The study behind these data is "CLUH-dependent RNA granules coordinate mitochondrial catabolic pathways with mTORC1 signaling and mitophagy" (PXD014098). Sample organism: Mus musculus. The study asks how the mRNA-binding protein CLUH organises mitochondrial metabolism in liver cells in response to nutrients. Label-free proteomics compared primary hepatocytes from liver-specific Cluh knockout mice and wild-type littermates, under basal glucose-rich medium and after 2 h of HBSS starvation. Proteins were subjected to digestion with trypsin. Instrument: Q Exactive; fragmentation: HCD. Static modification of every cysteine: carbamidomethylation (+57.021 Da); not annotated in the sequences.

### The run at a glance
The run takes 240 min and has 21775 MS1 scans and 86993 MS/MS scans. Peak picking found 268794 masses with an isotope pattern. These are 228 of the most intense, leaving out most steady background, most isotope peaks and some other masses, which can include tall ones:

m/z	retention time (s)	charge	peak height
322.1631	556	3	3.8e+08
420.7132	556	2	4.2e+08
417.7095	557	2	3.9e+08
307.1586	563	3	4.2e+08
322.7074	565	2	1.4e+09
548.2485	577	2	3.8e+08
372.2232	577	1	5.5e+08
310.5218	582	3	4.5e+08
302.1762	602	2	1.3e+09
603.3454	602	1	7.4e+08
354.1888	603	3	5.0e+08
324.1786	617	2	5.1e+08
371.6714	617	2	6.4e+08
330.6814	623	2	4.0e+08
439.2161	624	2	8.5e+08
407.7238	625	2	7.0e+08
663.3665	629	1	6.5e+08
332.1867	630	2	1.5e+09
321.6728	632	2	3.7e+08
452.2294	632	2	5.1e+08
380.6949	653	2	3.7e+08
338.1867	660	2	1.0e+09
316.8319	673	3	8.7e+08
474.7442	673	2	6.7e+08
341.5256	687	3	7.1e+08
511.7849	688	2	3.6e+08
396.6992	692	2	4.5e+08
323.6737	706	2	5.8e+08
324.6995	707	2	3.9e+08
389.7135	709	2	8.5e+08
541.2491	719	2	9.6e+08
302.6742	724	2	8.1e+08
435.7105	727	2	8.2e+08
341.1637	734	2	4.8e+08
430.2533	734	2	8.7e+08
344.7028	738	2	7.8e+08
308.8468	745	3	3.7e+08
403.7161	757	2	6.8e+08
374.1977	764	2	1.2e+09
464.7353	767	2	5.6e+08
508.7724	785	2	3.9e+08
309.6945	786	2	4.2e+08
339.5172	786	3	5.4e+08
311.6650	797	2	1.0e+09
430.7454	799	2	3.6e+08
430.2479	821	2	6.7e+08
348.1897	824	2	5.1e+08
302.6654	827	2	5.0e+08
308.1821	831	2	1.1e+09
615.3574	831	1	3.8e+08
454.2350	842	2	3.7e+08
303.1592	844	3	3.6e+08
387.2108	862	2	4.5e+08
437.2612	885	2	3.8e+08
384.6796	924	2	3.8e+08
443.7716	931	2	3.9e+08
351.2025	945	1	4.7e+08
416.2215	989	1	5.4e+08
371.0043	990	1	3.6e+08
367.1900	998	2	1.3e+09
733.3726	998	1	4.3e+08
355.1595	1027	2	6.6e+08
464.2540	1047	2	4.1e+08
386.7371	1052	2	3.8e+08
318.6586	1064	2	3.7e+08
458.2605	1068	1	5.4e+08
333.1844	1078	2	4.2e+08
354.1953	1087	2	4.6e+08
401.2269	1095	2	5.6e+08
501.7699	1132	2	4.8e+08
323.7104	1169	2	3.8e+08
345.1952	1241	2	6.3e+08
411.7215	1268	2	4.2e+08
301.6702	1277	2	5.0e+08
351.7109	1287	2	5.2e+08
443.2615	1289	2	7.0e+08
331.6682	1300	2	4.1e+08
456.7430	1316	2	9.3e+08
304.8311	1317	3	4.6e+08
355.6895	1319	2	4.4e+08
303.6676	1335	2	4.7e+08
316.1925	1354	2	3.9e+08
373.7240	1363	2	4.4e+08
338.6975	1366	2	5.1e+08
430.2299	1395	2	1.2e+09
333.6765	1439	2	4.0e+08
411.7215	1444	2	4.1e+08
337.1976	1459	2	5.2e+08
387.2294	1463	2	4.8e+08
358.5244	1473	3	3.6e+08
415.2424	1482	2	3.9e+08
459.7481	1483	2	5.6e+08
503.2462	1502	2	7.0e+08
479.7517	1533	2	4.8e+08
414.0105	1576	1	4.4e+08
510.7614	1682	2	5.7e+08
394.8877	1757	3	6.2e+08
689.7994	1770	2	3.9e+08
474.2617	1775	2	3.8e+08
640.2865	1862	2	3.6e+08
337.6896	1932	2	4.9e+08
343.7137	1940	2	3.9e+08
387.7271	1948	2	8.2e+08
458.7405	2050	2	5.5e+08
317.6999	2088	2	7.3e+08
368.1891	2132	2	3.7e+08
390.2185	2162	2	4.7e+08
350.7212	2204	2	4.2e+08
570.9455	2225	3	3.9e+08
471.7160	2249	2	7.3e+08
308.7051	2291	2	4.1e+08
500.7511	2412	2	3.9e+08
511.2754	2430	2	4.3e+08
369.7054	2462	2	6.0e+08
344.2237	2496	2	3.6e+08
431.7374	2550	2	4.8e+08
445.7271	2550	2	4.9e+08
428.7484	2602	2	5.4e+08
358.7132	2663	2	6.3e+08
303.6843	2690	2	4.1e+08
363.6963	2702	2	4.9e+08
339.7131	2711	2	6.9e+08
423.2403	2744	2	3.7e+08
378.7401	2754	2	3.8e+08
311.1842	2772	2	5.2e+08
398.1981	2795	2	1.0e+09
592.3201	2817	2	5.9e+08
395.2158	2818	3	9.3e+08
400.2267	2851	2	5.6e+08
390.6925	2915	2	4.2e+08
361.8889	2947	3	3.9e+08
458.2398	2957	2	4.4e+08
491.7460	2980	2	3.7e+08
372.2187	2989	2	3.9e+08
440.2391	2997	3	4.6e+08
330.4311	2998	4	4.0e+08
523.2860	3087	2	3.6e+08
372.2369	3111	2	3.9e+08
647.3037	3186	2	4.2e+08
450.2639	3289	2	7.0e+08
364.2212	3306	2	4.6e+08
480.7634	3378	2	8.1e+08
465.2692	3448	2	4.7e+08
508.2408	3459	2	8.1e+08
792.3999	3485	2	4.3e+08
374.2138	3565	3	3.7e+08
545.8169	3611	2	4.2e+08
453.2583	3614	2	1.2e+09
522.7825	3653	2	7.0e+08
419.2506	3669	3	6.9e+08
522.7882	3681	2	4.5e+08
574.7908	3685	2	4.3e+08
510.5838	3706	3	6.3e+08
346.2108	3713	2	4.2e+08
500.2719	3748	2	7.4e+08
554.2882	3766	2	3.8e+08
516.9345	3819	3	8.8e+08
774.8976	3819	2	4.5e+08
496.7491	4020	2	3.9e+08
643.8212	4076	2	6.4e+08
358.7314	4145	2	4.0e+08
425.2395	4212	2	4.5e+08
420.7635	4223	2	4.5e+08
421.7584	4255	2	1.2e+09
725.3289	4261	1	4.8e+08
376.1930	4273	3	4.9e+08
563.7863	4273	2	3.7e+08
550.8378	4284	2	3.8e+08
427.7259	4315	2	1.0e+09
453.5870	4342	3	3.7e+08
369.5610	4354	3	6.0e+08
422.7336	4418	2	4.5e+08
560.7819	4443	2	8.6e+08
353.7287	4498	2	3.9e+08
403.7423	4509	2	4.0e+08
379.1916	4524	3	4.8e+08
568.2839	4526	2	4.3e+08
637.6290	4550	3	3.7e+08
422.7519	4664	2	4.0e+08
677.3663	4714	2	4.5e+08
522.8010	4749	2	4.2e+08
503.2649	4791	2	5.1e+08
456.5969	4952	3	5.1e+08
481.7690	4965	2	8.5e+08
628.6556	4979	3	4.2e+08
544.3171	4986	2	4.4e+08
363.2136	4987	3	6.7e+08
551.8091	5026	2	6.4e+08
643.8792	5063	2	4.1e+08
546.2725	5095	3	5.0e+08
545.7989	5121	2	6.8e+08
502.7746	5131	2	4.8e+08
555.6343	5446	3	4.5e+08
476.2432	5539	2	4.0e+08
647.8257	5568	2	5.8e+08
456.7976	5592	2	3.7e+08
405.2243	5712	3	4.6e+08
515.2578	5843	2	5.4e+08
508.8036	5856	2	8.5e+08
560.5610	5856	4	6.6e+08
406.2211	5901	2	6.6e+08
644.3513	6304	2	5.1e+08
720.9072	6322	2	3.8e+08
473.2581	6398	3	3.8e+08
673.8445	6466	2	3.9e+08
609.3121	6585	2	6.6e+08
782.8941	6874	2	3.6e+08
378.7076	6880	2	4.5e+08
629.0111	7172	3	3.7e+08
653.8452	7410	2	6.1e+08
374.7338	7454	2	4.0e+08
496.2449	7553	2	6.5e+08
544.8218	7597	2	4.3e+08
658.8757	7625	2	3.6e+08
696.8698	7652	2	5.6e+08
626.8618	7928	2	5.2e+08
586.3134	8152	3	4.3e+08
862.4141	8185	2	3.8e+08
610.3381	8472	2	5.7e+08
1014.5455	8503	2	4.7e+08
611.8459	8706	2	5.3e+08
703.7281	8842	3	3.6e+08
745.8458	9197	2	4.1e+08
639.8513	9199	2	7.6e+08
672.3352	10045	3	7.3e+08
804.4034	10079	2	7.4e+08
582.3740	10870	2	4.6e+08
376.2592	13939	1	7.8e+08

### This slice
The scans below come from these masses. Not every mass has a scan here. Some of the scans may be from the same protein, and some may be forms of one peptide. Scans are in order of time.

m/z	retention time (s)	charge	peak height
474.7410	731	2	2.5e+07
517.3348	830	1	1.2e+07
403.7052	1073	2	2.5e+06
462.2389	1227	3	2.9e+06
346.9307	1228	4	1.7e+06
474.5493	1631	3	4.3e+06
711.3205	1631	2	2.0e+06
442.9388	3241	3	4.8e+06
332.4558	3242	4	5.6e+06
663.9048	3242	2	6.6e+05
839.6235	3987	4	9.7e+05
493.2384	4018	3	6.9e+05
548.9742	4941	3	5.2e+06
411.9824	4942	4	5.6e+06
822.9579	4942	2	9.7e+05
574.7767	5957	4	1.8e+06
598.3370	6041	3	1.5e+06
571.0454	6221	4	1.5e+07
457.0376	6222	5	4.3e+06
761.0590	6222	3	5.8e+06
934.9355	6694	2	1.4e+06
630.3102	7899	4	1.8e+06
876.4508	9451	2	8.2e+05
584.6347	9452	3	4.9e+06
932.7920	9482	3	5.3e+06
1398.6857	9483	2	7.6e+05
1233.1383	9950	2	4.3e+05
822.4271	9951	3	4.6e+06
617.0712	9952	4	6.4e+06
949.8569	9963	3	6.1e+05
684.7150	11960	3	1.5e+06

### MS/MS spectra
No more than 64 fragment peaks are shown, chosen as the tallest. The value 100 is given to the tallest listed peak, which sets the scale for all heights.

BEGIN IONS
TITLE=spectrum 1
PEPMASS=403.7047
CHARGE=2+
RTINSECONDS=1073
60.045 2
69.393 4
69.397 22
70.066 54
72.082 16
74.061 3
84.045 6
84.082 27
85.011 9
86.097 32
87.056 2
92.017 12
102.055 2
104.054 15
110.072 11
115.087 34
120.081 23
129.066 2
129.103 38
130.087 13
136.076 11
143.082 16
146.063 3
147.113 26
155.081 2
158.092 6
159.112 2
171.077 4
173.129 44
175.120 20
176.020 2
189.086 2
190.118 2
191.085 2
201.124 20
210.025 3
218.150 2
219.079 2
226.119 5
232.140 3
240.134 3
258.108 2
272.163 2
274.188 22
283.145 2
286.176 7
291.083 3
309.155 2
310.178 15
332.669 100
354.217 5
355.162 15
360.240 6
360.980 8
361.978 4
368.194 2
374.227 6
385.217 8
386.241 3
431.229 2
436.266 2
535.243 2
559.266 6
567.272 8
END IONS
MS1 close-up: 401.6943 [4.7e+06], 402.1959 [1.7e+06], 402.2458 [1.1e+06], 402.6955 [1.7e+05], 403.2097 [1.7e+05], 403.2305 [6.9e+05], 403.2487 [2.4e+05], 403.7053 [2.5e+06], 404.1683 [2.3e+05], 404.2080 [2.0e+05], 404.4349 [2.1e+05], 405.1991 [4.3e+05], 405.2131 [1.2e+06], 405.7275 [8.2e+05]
ID: AAPGAEYK (prob. 90%)
Source protein: RRP12-like protein (Rrp12, Q6P5B0)
Peak annotations:
70.066: imm(P)
84.045: imm(E-H2O)
84.082: imm(K-NH3)
102.055: imm(E)
115.087: a2
129.103: y1-H2O
130.087: y1-NH3
136.076: imm(Y)
143.082: b2
147.113: y1
226.119: int(APG)
240.134: b3
258.108: int(GAE)
310.178: y2
332.669: y6(2+)
355.162: int(PGAE)
368.194: b5

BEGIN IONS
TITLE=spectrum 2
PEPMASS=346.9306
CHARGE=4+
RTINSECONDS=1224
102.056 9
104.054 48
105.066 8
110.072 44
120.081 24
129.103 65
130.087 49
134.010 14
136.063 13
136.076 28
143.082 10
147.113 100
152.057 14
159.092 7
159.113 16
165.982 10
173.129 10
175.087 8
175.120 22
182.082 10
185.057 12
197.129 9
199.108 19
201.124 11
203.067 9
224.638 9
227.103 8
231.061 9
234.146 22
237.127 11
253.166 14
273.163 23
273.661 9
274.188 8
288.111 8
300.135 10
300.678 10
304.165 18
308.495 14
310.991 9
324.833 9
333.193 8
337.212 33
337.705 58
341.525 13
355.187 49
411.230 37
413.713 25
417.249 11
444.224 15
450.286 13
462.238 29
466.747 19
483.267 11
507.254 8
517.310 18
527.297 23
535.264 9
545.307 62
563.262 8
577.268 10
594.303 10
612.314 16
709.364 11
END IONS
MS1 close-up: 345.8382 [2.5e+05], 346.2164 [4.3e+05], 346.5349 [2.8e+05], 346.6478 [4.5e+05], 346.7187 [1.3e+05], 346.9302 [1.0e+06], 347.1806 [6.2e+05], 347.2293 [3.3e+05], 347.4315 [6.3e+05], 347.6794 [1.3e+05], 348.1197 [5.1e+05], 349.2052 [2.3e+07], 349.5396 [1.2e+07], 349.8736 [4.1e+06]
ID: IRTSSMPEQAHK (prob. 90%)
Source protein: Lon protease homolog 2, peroxisomal (Lonp2, Q9DBN5)
Peak annotations:
102.056: imm(E)
104.054: imm(M)
110.072: imm(H)
129.103: y1-H2O
130.087: y1-NH3
147.113: y1
237.127: y6(3+)
253.166: b2-NH3
355.187: y6(2+)
462.238: parent(3+)
483.267: y4
517.310: a5
527.297: b5-H2O
545.307: b5
563.262: int(PEQAH)
594.303: y5-H2O
612.314: y5
709.364: y6

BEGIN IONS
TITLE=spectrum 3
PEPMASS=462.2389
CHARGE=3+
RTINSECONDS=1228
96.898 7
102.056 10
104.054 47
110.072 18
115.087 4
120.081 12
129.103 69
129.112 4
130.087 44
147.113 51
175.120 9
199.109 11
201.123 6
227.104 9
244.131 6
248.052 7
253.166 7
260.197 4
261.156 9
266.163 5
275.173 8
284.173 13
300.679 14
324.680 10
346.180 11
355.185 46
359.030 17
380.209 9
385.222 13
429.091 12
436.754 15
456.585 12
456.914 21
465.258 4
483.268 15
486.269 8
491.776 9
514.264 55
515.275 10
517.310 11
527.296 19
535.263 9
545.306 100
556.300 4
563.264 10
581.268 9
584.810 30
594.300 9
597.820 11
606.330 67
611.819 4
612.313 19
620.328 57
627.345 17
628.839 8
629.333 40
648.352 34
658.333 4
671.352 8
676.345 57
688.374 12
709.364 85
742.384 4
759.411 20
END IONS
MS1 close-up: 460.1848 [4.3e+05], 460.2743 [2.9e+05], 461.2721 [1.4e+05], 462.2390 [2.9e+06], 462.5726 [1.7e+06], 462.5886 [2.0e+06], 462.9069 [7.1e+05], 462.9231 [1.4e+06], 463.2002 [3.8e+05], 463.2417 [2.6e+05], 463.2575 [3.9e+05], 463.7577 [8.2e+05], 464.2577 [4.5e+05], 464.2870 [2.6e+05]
Same neutral mass as scan 2, at another charge and at about the same time. The peaks in common include scan 2's b5, y1, y4, y5, y6 and y6(2+).
ID: IRTSSMPEQAHK (prob. 99%)
Source protein: Lon protease homolog 2, peroxisomal (Lonp2, Q9DBN5)
Peak annotations:
102.056: imm(E)
104.054: imm(M)
110.072: imm(H)
129.103: y1-H2O
130.087: y1-NH3
147.113: y1
199.109: int(PE-CO)
227.104: int(PE)
253.166: b2-NH3
266.163: y2-H2O
284.173: y2
346.180: y6-H2O(2+)
355.185: y6(2+)
465.258: y4-H2O
483.268: y4
517.310: a5
527.296: b5-H2O
545.306: b5
594.300: y5-H2O
612.313: y5
648.352: a6
658.333: b6-H2O
676.345: b6
709.364: y6

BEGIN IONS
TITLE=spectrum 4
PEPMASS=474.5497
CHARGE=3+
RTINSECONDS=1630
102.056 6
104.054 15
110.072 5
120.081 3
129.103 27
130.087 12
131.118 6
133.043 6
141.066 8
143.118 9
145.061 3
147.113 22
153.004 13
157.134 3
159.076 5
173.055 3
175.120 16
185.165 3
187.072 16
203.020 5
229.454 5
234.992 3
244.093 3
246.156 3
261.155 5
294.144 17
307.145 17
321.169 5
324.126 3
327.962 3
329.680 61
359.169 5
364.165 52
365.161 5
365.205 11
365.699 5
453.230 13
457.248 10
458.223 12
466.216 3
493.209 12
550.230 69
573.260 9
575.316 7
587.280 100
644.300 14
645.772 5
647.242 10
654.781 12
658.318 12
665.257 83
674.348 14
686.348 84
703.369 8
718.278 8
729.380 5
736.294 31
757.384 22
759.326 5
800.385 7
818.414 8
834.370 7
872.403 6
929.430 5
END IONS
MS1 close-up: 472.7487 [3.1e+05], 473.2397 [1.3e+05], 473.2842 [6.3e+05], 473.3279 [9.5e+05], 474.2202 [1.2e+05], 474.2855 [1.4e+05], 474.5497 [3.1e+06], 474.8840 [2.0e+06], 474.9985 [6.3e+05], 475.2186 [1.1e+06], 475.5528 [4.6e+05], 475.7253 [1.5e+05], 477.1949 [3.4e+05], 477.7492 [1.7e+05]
ID: LDRSDVADGEGCK (prob. 99%)
Source protein: Lon protease homolog 2, peroxisomal (Lonp2, Q9DBN5)
Peak annotations:
102.056: imm(E)
129.103: y1-H2O
130.087: y1-NH3
133.043: imm(C(cam))
145.061: int(DG-CO)
147.113: y1
159.076: int(AD-CO)
173.055: int(DG)
187.072: int(AD)
244.093: int(ADG)
294.144: b5(2+)
307.145: y2
324.126: y6-H2O(2+)
359.169: int(DRS)
364.165: y3
493.209: y4
550.230: y5
587.280: b5
645.772: y12-H2O(2+)
647.242: y6-H2O
654.781: y12(2+)
665.257: y6
686.348: b6
718.278: y7-H2O
736.294: y7
757.384: b7
929.430: b9

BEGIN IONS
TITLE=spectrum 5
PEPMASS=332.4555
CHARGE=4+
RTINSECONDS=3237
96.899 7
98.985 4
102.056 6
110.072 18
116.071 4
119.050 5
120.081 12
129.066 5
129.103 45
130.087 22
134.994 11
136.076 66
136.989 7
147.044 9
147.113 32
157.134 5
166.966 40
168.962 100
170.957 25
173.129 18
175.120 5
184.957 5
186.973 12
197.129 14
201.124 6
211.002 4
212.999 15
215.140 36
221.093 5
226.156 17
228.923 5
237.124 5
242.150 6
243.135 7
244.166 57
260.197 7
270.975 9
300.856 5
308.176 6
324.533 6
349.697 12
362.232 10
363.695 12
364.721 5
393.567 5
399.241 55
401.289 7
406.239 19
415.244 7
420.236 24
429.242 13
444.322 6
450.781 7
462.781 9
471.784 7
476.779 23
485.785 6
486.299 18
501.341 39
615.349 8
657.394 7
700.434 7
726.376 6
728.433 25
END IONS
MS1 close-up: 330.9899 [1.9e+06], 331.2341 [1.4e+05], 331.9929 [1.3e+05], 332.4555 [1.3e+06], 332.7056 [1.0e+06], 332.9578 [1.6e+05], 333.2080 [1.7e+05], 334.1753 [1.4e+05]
ID: IEIAHRHLIPK (prob. 99%)
Source protein: Lon protease homolog 2, peroxisomal (Lonp2, Q9DBN5)
Peak annotations:
102.056: imm(E)
110.072: imm(H)
129.103: y1-H2O
130.087: y1-NH3
147.113: y1
215.140: a2
226.156: y2-H2O
243.135: b2
244.166: y2
300.856: y7(3+)
324.533: y8(3+)
362.232: y9(3+)
420.236: b7-H2O(2+)
429.242: b7(2+)
450.781: y7(2+)
476.779: b8-H2O(2+)
485.785: b8(2+)
486.299: y8(2+)

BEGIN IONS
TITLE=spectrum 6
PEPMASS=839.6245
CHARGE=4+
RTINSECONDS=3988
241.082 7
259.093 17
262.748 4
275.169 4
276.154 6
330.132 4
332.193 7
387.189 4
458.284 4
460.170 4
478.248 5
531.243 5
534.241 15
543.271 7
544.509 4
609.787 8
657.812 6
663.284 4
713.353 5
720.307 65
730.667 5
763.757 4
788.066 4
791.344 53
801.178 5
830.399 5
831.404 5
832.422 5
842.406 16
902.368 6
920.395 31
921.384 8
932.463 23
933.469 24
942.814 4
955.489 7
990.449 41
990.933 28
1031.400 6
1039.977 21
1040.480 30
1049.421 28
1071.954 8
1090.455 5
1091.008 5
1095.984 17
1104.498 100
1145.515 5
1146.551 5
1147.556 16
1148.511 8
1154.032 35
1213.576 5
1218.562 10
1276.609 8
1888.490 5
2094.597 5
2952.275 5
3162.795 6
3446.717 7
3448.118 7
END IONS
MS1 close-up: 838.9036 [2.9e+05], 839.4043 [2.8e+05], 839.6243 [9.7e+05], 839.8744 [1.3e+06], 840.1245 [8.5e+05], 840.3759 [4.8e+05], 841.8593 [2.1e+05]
ID: VAQREEELEETGNQHNDVEVEEAGEEEEK (prob. 99%)
Source protein: Pinin (Pnn, O35691)
Peak annotations:
241.082: int(EE-H2O)
259.093: int(EE)
276.154: y2
330.132: int(EEA)
387.189: y3-H2O
478.248: b8(2+)
534.241: y4
657.812: b11(2+)
663.284: y5
713.353: b6
720.307: y6
791.344: y7
842.406: b7
902.368: y8-H2O
920.395: y8
955.489: b8
990.449: b17(2+)
1031.400: y9-H2O
1039.977: b18(2+)
1040.480: b18(2+)+i
1049.421: y9
1071.954: y19(2+)
1095.984: b19-NH3(2+)
1104.498: b19(2+)
1145.515: b20-NH3(2+)
1148.511: y10
1154.032: b20(2+)
1213.576: b10
1218.562: b21(2+)

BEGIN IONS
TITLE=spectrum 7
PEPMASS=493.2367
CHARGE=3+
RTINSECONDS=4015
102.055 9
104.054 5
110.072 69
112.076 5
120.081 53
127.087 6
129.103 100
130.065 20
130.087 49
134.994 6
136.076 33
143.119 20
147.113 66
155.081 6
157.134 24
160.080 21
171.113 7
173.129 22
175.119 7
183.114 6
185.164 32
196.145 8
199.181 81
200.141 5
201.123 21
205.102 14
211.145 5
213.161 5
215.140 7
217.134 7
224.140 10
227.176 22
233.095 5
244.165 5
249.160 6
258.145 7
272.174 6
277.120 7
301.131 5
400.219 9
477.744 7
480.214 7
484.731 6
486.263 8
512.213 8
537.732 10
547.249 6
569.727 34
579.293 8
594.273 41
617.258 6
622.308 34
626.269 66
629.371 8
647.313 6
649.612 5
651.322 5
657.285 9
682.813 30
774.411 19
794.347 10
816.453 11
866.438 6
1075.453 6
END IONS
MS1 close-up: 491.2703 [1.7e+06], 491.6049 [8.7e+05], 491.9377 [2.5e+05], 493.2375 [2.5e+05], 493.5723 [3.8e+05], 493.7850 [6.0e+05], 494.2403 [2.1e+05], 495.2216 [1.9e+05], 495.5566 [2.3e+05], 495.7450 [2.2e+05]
ID: ILLDNDHYAM(+15.99)EK (prob. 99%)
Source protein: Lon protease homolog 2, peroxisomal (Lonp2, Q9DBN5)
Peak annotations:
102.055: imm(E)
104.054: imm(M)
110.072: imm(H)
129.103: y1-H2O
130.087: y1-NH3
136.076: imm(Y)
147.113: y1
199.181: a2
227.176: b2
258.145: y2-H2O
301.131: int(HY)
480.214: y8-CH4SO(2+)
512.213: y8(2+)
537.732: y9-CH4SO(2+)
569.727: y9(2+)
594.273: y10-CH4SO(2+)
617.258: y10-H2O(2+)
626.269: y10(2+)
657.285: y5
682.813: y11(2+)
794.347: y6

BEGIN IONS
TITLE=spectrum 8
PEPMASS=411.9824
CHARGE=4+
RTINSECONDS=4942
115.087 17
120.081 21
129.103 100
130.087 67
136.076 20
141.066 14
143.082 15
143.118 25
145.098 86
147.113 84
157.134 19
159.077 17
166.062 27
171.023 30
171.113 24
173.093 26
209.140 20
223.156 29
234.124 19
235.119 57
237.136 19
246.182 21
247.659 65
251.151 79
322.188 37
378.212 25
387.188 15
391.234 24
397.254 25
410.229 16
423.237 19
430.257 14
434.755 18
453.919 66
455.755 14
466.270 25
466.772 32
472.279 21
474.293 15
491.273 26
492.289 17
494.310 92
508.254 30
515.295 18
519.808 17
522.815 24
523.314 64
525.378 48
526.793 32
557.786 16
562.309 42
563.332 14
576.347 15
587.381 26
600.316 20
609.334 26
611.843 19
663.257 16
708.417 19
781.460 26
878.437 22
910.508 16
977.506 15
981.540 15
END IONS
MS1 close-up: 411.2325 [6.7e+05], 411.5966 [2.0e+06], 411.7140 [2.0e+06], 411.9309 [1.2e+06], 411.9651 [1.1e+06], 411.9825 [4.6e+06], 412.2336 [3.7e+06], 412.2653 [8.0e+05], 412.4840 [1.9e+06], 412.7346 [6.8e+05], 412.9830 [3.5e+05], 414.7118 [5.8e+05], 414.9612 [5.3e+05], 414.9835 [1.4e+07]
ID: TALHVAAAEGHIEVVK (prob. 99%)
Source protein: Glutaminase liver isoform, mitochondrial (Gls2, Q571F8)
Peak annotations:
129.103: y1-H2O
130.087: y1-NH3
145.098: a2
147.113: y1
173.093: b2
246.182: y2
322.188: int(ALH)
391.234: y7(2+)
423.237: b4
453.919: y13(3+)
455.755: y8(2+)
474.293: y4
491.273: y9(2+)
515.295: y15(3+)
526.793: y10(2+)
562.309: y11(2+)
587.381: y5
611.843: y12(2+)
781.460: y7
910.508: y8
981.540: y9

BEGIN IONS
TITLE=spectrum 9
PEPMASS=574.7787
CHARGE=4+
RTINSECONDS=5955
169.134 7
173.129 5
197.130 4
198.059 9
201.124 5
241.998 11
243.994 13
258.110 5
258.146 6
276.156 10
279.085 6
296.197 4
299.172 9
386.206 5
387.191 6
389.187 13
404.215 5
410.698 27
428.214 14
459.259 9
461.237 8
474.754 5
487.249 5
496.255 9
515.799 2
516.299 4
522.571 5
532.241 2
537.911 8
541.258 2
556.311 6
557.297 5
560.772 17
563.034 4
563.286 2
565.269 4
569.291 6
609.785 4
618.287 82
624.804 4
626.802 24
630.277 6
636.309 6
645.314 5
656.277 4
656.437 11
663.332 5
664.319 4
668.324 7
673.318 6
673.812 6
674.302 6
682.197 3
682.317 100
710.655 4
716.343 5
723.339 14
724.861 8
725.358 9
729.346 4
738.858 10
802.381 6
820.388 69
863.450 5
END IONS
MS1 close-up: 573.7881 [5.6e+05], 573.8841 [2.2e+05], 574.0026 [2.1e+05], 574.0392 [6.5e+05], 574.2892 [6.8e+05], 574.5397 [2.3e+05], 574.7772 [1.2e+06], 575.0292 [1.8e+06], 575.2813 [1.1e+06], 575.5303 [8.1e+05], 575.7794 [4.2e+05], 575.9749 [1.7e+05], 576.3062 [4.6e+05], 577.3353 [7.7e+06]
ID: DRRYADLTEDQLPSCESLK (prob. 90%)
Source protein: Phosphoglycerate mutase 1 (Pgam1, Q9DBJ1)
Peak annotations:
173.129: int(SL-CO)
201.124: int(SL)
389.187: b6(2+)
410.698: y7(2+)
487.249: b8-H2O(2+)
496.255: b8(2+)
560.772: b9(2+)
618.287: b10(2+)
636.309: y5
645.314: b5-NH3
673.318: b11-H2O(2+)
682.317: b11(2+)
723.339: y6
738.858: b12(2+)
802.381: y7-H2O
820.388: y7

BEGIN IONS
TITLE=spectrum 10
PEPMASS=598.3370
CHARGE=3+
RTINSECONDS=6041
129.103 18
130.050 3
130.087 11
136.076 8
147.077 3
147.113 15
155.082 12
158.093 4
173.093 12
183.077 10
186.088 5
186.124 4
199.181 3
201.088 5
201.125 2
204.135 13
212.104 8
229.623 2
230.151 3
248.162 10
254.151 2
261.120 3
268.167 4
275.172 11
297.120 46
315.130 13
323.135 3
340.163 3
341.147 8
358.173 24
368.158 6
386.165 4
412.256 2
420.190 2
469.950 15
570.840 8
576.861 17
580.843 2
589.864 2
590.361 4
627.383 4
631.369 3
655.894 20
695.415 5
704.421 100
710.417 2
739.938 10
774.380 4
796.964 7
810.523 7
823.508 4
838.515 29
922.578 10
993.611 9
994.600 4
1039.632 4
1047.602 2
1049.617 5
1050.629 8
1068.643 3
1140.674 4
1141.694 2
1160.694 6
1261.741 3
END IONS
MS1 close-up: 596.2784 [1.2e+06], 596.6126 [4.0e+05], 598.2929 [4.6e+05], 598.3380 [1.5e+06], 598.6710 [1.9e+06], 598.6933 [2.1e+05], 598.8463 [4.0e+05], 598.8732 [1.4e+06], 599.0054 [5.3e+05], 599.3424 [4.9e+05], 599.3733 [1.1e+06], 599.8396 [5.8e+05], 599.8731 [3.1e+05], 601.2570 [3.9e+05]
ID: EANAPGLTSGPRPLALTK (prob. 99%)
Source protein: Formylglycine-generating enzyme (Sumf1, Q8R0F3)
Peak annotations:
129.103: y1-H2O
130.087: y1-NH3
147.113: y1
155.082: int(PG)
158.093: int(AN-CO)
173.093: a2
183.077: b2-H2O
186.088: int(AN)
201.088: b2
230.151: y2-H2O
248.162: y2
268.167: int(PGL)
297.120: b3-H2O
315.130: b3
340.163: int(NAPG)
358.173: a4
368.158: b4-H2O
386.165: b4
570.840: y11(2+)
627.383: y12(2+)
655.894: y13(2+)
695.415: y14-H2O(2+)
704.421: y14(2+)
739.938: y15(2+)
796.964: y16(2+)
1039.632: y10
1140.674: y11
Probable co-eluting peptide: TPIRLELVAGK (2+, m/z 598.87): y2 204.135, y3 275.172, b6 710.417, b7 823.508, b8 922.578, b9 993.611, b10 1050.629

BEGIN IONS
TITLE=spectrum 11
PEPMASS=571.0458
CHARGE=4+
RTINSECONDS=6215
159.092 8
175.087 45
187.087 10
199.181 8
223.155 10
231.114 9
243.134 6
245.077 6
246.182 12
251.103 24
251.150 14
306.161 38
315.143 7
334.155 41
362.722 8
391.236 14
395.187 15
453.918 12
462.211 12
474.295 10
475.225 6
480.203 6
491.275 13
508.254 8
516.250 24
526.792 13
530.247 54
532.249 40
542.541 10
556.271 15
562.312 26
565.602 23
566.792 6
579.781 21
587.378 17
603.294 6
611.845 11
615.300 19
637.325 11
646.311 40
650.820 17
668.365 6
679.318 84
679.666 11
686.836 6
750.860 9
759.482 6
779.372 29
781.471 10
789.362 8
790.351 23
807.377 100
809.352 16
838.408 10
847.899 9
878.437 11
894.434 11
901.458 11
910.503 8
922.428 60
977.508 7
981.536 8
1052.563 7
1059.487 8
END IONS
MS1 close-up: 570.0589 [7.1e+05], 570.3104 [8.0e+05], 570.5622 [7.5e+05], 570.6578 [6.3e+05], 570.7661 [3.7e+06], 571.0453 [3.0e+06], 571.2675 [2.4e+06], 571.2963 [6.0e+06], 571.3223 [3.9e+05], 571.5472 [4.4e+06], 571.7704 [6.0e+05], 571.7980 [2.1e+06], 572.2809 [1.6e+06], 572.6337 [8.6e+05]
Compared with scan 8, this peptide measures about 636.25 Da heavier. Shared peaks include that scan's y7(2+), y8, y9, y9(2+), y10(2+), y11(2+), y12(2+) and y13(3+). Shifted by that mass: scan 8's b2 to 809.352 (b7 here), b4 to 1059.487 (b9 here).
ID: DYDSRTALHVAAAEGHIEVVK (prob. 99%)
Source protein: Glutaminase liver isoform, mitochondrial (Gls2, Q571F8)
Peak annotations:
223.155: int(LH-CO)
243.134: int(IE)
246.182: y2
251.103: a2
251.150: int(LH)
362.722: y6(2+)
391.236: y7(2+)
453.918: y13(3+)
474.295: y4
491.275: y9(2+)
526.792: y10(2+)
530.247: b9(2+)
562.312: y11(2+)
565.602: b16(3+)
566.792: parent-NH3(4+)
579.781: b10(2+)
587.378: y5
603.294: b17(3+)
611.845: y12(2+)
615.300: b11(2+)
646.311: b18(3+)
650.820: b12(2+)
668.365: y19(3+)
750.860: b14(2+)
779.372: b15(2+)
809.352: b7
847.899: b16(2+)
894.434: a8
910.503: y8
922.428: b8
981.536: y9
1059.487: b9
Probable co-eluting peptide: FWQFGGNER (2+, m/z 570.77): b2 334.155, y4 475.225, y5 532.249, y6 679.318, y7 807.377

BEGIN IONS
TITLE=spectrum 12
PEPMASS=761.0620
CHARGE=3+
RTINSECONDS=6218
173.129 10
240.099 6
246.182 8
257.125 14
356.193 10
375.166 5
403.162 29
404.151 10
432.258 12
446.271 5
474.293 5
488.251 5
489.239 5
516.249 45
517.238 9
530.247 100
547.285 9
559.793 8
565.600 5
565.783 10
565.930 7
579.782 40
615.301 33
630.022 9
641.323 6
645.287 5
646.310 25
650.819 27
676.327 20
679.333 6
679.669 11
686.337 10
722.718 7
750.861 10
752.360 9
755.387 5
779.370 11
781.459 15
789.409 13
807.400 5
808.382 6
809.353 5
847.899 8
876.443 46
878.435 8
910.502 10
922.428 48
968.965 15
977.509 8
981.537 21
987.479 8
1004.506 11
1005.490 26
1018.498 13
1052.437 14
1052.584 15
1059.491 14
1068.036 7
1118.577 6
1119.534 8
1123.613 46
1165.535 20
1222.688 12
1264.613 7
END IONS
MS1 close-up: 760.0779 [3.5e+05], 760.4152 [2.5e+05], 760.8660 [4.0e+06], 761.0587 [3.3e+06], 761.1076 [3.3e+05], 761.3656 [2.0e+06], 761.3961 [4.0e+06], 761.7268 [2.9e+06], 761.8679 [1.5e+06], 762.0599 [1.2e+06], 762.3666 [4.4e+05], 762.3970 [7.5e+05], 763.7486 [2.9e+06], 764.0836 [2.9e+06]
Same neutral mass as scan 11, at another charge and at about the same time. The peaks in common include that scan's b12(2+), b14(2+), b15(2+), b16(2+), y2, y4, y8 and y9.
ID: DYDSRTALHVAAAEGHIEVVK (prob. 99%)
Source protein: Glutaminase liver isoform, mitochondrial (Gls2, Q571F8)
Peak annotations:
173.129: y3(2+)
246.182: y2
474.293: y4
530.247: b9(2+)
579.782: b10(2+)
615.301: b11(2+)
630.022: y18(3+)
650.819: b12(2+)
686.337: b13(2+)
722.718: y20(3+)
750.861: b14(2+)
755.387: parent-NH3(3+)
779.370: b15(2+)
781.459: y7
847.899: b16(2+)
910.502: y8
922.428: b8
968.965: b18(2+)
981.537: y9
1018.498: b19(2+)
1052.584: y10
1059.491: b9
1068.036: b20(2+)
1123.613: y11
1222.688: y12

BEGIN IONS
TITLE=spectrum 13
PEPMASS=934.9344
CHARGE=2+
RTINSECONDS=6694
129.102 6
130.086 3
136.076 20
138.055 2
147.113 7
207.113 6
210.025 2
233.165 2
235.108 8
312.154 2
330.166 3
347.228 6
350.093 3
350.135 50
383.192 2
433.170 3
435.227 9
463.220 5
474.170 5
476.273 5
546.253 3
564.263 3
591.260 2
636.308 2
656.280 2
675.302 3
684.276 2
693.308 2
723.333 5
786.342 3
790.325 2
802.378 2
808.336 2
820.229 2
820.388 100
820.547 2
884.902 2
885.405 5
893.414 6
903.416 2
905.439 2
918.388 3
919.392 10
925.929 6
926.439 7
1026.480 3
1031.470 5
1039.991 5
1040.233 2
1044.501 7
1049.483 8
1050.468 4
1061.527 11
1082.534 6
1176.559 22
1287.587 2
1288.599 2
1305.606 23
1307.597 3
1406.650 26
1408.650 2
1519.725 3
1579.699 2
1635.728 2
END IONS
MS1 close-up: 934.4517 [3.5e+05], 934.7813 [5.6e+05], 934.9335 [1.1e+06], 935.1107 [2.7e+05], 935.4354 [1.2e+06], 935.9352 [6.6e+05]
Against scan 9, this peptide measures about 427.23 Da lighter. The peaks in common include scan 9's y5, y6 and y7.
ID: YADLTEDQLPSCESLK (prob. 99%)
Source protein: Phosphoglycerate mutase 1 (Pgam1, Q9DBJ1)
Peak annotations:
129.102: y1-H2O
130.086: y1-NH3
136.076: imm(Y)
147.113: y1
207.113: a2
235.108: b2
312.154: int(DLT-H2O)
330.166: int(DLT)
347.228: y3
350.135: b3
435.227: a4
463.220: b4
476.273: y4
546.253: b5-H2O
564.263: b5
636.308: y5
675.302: b6-H2O
693.308: b6
723.333: y6
790.325: b7-H2O
802.378: y7-H2O
808.336: b7
820.388: y7
918.388: b8-H2O
925.929: parent-H2O(2+)
926.439: parent-H2O(2+)+i
1031.470: b9-H2O
1044.501: y9-NH3
1049.483: b9
1061.527: y9
1176.559: y10
1287.587: y11-H2O
1288.599: y11-H2O+i
1305.606: y11
1406.650: y12
1519.725: y13

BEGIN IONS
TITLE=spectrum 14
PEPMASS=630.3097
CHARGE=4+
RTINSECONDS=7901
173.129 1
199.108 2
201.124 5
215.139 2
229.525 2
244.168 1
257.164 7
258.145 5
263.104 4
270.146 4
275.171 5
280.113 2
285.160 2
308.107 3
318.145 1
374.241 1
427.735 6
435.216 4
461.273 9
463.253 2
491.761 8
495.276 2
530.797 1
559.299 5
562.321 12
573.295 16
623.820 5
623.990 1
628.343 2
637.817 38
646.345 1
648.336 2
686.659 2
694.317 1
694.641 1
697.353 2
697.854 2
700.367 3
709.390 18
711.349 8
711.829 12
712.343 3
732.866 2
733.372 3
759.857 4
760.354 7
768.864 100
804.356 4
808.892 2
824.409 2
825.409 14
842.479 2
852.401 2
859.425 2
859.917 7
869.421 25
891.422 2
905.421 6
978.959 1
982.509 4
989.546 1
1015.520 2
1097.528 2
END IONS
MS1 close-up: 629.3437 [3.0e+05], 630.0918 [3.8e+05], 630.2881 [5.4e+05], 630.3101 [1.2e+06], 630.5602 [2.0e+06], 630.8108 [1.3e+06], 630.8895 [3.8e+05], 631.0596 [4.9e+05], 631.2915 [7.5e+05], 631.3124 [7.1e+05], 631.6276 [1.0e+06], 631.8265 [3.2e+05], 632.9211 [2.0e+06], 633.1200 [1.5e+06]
ID: RGGQALRDAGYEFDICFTSVQK (prob. 99%)
Source protein: Phosphoglycerate mutase 1 (Pgam1, Q9DBJ1)
Peak annotations:
257.164: y2-H2O
258.145: y2-NH3
263.104: int(FD)
275.171: y2
280.113: int(CF-CO)
308.107: int(CF)
374.241: y3
427.735: b8(2+)
435.216: y7(2+)
461.273: y4
463.253: b9(2+)
491.761: b10(2+)
562.321: y5
573.295: b11(2+)
637.817: b12(2+)
686.659: b18(3+)
709.390: y6
711.349: b13(2+)
759.857: b14-H2O(2+)
760.354: b14-NH3(2+)
768.864: b14(2+)
825.409: b15(2+)
852.401: y7-NH3
869.421: y7
905.421: b16(2+)
978.959: b17(2+)
982.509: b10
1097.528: y9

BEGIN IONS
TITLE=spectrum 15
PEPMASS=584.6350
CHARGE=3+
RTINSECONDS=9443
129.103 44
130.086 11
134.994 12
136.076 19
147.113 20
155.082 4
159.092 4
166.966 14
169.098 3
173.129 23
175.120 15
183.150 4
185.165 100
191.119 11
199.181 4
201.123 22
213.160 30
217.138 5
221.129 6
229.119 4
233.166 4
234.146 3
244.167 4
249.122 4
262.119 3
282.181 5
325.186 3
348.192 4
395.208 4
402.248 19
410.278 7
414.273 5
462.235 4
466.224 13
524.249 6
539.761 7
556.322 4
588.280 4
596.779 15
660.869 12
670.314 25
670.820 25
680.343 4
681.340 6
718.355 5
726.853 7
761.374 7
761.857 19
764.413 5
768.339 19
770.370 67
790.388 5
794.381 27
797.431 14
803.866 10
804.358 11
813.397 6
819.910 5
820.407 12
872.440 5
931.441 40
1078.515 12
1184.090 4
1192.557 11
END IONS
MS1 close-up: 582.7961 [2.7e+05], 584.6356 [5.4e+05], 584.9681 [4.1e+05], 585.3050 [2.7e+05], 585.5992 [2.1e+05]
ID: LVSLFNFHNYDNLR (prob. 99%)
Source protein: Glutaminase liver isoform, mitochondrial (Gls2, Q571F8)
Peak annotations:
136.076: imm(Y)
173.129: int(SL-CO)
175.120: y1
185.165: a2
201.123: int(SL)
213.160: b2
262.119: int(FN)
282.181: b3-H2O
348.192: int(SLF)
402.248: y3
462.235: int(SLFN)
466.224: y7(2+)
539.761: y8(2+)
596.779: y9(2+)
670.314: y10(2+)
670.820: y10(2+)+i
680.343: y5
718.355: y11-NH3(2+)
726.853: y11(2+)
761.374: y12-H2O(2+)
761.857: y12-NH3(2+)
770.370: y12(2+)
794.381: y6
819.910: y13(2+)
931.441: y7
1078.515: y8
1192.557: y9

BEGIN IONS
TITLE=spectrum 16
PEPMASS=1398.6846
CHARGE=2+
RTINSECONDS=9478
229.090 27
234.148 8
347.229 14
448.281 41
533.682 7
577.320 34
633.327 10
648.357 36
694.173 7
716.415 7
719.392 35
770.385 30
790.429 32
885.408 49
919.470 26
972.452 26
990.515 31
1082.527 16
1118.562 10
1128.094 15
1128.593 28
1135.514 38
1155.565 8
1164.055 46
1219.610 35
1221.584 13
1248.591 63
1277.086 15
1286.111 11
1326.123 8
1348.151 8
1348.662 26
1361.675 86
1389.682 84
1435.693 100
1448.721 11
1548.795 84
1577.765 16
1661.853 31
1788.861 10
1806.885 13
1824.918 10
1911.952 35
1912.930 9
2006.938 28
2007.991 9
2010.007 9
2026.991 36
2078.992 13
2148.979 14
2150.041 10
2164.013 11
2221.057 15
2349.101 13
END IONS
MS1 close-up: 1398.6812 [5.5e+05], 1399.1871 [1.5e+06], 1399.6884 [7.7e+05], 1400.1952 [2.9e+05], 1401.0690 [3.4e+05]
ID: LLQDYHDSYLLSETQAEAAAETLSK (prob. 99%)
Source protein: Glutaminase liver isoform, mitochondrial (Gls2, Q571F8)
Peak annotations:
234.148: y2
347.229: y3
448.281: y4
577.320: y5
633.327: b5
648.357: y6
719.392: y7
770.385: b6
790.429: y8
885.408: b7
919.470: y9
972.452: b8
990.515: y10
1082.527: y20(2+)
1118.562: y11
1135.514: b9
1155.565: y21-NH3(2+)
1164.055: y21(2+)
1219.610: y12
1221.584: y22(2+)
1248.591: b10
1277.086: y23-NH3(2+)
1348.662: y13
1361.675: b11
1389.682: parent-H2O(2+)
1435.693: y14
1448.721: b12
1548.795: y15
1577.765: b13
1661.853: y16
1788.861: b15-H2O
1806.885: b15
1824.918: y17
1911.952: y18
2006.938: b17
2026.991: y19
2148.979: b19
2164.013: y20
2349.101: b21

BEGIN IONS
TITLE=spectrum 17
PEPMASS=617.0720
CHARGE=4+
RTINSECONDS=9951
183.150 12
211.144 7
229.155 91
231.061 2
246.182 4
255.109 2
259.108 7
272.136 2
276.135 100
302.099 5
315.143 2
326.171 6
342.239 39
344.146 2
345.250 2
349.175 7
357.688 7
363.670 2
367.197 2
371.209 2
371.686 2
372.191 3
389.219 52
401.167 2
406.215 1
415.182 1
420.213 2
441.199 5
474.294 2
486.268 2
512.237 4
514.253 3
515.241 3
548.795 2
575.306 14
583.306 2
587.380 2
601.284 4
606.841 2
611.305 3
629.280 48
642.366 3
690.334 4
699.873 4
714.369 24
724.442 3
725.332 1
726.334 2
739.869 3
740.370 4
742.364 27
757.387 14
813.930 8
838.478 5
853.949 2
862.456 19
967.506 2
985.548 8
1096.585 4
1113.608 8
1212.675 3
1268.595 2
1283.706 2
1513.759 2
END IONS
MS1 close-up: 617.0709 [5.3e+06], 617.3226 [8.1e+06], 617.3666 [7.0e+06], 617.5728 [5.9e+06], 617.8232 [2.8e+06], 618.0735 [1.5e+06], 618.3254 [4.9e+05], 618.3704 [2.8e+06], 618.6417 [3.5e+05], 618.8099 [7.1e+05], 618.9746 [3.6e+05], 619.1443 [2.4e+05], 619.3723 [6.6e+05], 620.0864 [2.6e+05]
ID: DRWGNIPLDDAVQFNHLEVVK (prob. 99%)
Source protein: Glutaminase liver isoform, mitochondrial (Gls2, Q571F8)
Peak annotations:
183.150: int(IP-CO)
211.144: int(IP)
229.155: y2-NH3
231.061: int(DD)
246.182: y2
255.109: b2-NH3
272.136: b2
276.135: int(QF)
302.099: int(DDA)
315.143: b5(2+)
326.171: int(PLD)
344.146: int(LDD)
345.250: y3
371.686: b6(2+)
401.167: int(DDAV)
415.182: int(LDDA)
420.213: b7(2+)
441.199: int(PLDD)
474.294: y4
512.237: int(PLDDA)
514.253: int(RWGN)
515.241: b4
548.795: y9-NH3(2+)
575.306: y15(3+)
587.380: y5
601.284: a5
606.841: y10(2+)
611.305: int(PLDDAV)
629.280: b5
642.366: y11(2+)
699.873: y12(2+)
714.369: a6
724.442: y6
725.332: b6-NH3
742.364: b6
757.387: y13(2+)
813.930: y14(2+)
838.478: y7
853.949: y15-NH3(2+)
862.456: y15(2+)
967.506: y17-NH3(2+)
985.548: y8
1096.585: y9-NH3
1113.608: y9
1212.675: y10
1283.706: y11
1513.759: y13

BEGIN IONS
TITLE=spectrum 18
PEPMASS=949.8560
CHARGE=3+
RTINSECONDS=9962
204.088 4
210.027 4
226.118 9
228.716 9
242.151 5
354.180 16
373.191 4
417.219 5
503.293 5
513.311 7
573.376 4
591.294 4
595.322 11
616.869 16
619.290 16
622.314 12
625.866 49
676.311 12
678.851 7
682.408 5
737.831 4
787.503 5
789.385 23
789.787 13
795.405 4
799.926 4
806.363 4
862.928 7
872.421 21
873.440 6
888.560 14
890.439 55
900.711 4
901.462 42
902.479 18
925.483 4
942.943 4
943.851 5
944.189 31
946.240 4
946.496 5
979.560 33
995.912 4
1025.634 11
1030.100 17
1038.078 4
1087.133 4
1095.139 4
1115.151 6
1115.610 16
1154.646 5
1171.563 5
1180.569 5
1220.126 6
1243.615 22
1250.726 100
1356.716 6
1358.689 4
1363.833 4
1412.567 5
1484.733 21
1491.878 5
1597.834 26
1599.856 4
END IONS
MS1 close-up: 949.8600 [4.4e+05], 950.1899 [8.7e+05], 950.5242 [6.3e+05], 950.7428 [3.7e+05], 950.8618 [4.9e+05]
ID: (-17.03)-QLEQHGLTPQQIQIPQHTTLAIITR (prob. 99%)
Source protein: Lon protease homolog 2, peroxisomal (Lonp2, Q9DBN5)
Peak annotations:
226.118: int(PQ)
242.151: int(QI)
354.180: int(PQQ)
513.311: y9(2+)
573.376: y5
591.294: a5
595.322: int(PQQIQ)
616.869: y11-H2O(2+)
619.290: b5
622.314: b11(2+)
625.866: y11(2+)
676.311: b6
678.851: b12(2+)
682.408: y12(2+)
787.503: y7
789.385: b7
872.421: b8-H2O
888.560: y8
890.439: b8
943.851: parent-H2O(3+)
944.189: parent-NH3(3+)
979.560: y17(2+)
1025.634: y9
1030.100: y18(2+)
1115.151: y20(2+)
1243.615: b11
1250.726: y11
1356.716: b12
1363.833: y12
1484.733: b13
1491.878: y13
1597.834: b14

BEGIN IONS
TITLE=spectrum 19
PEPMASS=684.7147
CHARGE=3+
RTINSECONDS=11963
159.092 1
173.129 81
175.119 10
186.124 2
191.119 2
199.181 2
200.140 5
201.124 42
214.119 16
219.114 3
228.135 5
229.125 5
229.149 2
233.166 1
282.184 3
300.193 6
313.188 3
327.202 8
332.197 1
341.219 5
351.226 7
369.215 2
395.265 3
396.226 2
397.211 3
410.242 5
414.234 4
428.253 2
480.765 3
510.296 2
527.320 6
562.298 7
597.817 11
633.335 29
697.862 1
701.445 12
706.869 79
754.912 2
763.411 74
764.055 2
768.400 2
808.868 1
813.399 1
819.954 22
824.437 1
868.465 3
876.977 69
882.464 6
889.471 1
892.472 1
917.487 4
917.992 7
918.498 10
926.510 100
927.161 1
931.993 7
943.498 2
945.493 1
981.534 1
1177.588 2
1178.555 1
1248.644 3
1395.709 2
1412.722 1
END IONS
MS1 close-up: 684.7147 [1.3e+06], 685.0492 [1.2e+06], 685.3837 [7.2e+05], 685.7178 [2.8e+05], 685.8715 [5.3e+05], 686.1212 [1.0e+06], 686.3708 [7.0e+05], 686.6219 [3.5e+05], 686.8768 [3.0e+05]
ID: TVVNLLFAAYSGDVSALRR (prob. 99%)
Source protein: Glutaminase liver isoform, mitochondrial (Gls2, Q571F8)
Peak annotations:
173.129: a2
175.119: y1
186.124: int(VN-CO)
191.119: int(FA-CO)
200.140: int(NL-CO)
201.124: b2
214.119: int(VN)
219.114: int(FA)
228.135: int(NL)
282.184: b3-H2O
300.193: b3
313.188: int(VVN)
327.202: int(VNL)
332.197: int(LFA)
341.219: int(NLL)
351.226: y6(2+)
396.226: b4-H2O
397.211: b4-NH3
414.234: b4
480.765: y9(2+)
510.296: b5-NH3
527.320: b5
562.298: y10(2+)
597.817: y11(2+)
633.335: y12(2+)
697.862: y13-H2O(2+)
701.445: y6
706.869: y13(2+)
763.411: y14(2+)
819.954: y15(2+)
868.465: y16-NH3(2+)
876.977: y16(2+)
917.992: y17-NH3(2+)
918.498: y17-NH3(2+)+i
926.510: y17(2+)
943.498: y9-NH3
1177.588: y11-NH3
1248.644: y12-NH3
1395.709: y13-NH3
1412.722: y13

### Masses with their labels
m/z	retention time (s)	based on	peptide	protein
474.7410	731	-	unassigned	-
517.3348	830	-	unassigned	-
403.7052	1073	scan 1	AAPGAEYK	Rrp12
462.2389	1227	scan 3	IRTSSMPEQAHK	Lonp2
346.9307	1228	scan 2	IRTSSMPEQAHK	Lonp2
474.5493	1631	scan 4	LDRSDVADGEGCK	Lonp2
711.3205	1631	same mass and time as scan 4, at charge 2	LDRSDVADGEGCK	Lonp2
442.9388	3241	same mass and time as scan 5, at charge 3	IEIAHRHLIPK	Lonp2
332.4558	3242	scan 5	IEIAHRHLIPK	Lonp2
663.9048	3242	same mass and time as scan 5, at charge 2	IEIAHRHLIPK	Lonp2
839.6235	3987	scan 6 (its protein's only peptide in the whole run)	VAQREEELEETGNQHNDVEVEEAGEEEEK	Pnn (rests on one peptide)
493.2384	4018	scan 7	ILLDNDHYAM(+15.99)EK	Lonp2
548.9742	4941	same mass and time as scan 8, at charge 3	TALHVAAAEGHIEVVK	Gls2
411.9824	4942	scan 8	TALHVAAAEGHIEVVK	Gls2
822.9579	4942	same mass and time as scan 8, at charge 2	TALHVAAAEGHIEVVK	Gls2
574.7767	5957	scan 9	DRRYADLTEDQLPSCESLK	Pgam1
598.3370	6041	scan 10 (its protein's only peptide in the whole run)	EANAPGLTSGPRPLALTK	Sumf1 (rests on one peptide)
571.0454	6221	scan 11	DYDSRTALHVAAAEGHIEVVK	Gls2
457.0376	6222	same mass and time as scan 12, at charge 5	DYDSRTALHVAAAEGHIEVVK	Gls2
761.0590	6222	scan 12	DYDSRTALHVAAAEGHIEVVK	Gls2
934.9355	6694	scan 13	YADLTEDQLPSCESLK	Pgam1
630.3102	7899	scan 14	RGGQALRDAGYEFDICFTSVQK	Pgam1
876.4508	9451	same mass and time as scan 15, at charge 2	LVSLFNFHNYDNLR	Gls2
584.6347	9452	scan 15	LVSLFNFHNYDNLR	Gls2
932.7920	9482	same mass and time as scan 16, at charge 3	LLQDYHDSYLLSETQAEAAAETLSK	Gls2
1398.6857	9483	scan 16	LLQDYHDSYLLSETQAEAAAETLSK	Gls2
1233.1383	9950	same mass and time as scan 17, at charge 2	DRWGNIPLDDAVQFNHLEVVK	Gls2
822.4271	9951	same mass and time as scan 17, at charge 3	DRWGNIPLDDAVQFNHLEVVK	Gls2
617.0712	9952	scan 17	DRWGNIPLDDAVQFNHLEVVK	Gls2
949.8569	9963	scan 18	(-17.03)-QLEQHGLTPQQIQIPQHTTLAIITR	Lonp2
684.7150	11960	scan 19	TVVNLLFAAYSGDVSALRR	Gls2

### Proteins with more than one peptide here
- Scans 2, 3, 4, 5, 7 and 18: 5 peptides of Lon protease homolog 2, peroxisomal (Lonp2, Q9DBN5). These scans cover residues 277-288, 337-348, 519-554 and 589-601 of its 852 residues.
- Scans 8, 11, 12, 15, 16, 17 and 19: 6 peptides of Glutaminase liver isoform, mitochondrial (Gls2, Q571F8). These scans cover residues 454-467, 486-504, 516-536 and 550-595 of its 602 residues.
- Scans 9, 13 and 14: 3 peptides of Phosphoglycerate mutase 1 (Pgam1, Q9DBJ1). These scans cover residues 40-61 and 139-157 of its 254 residues.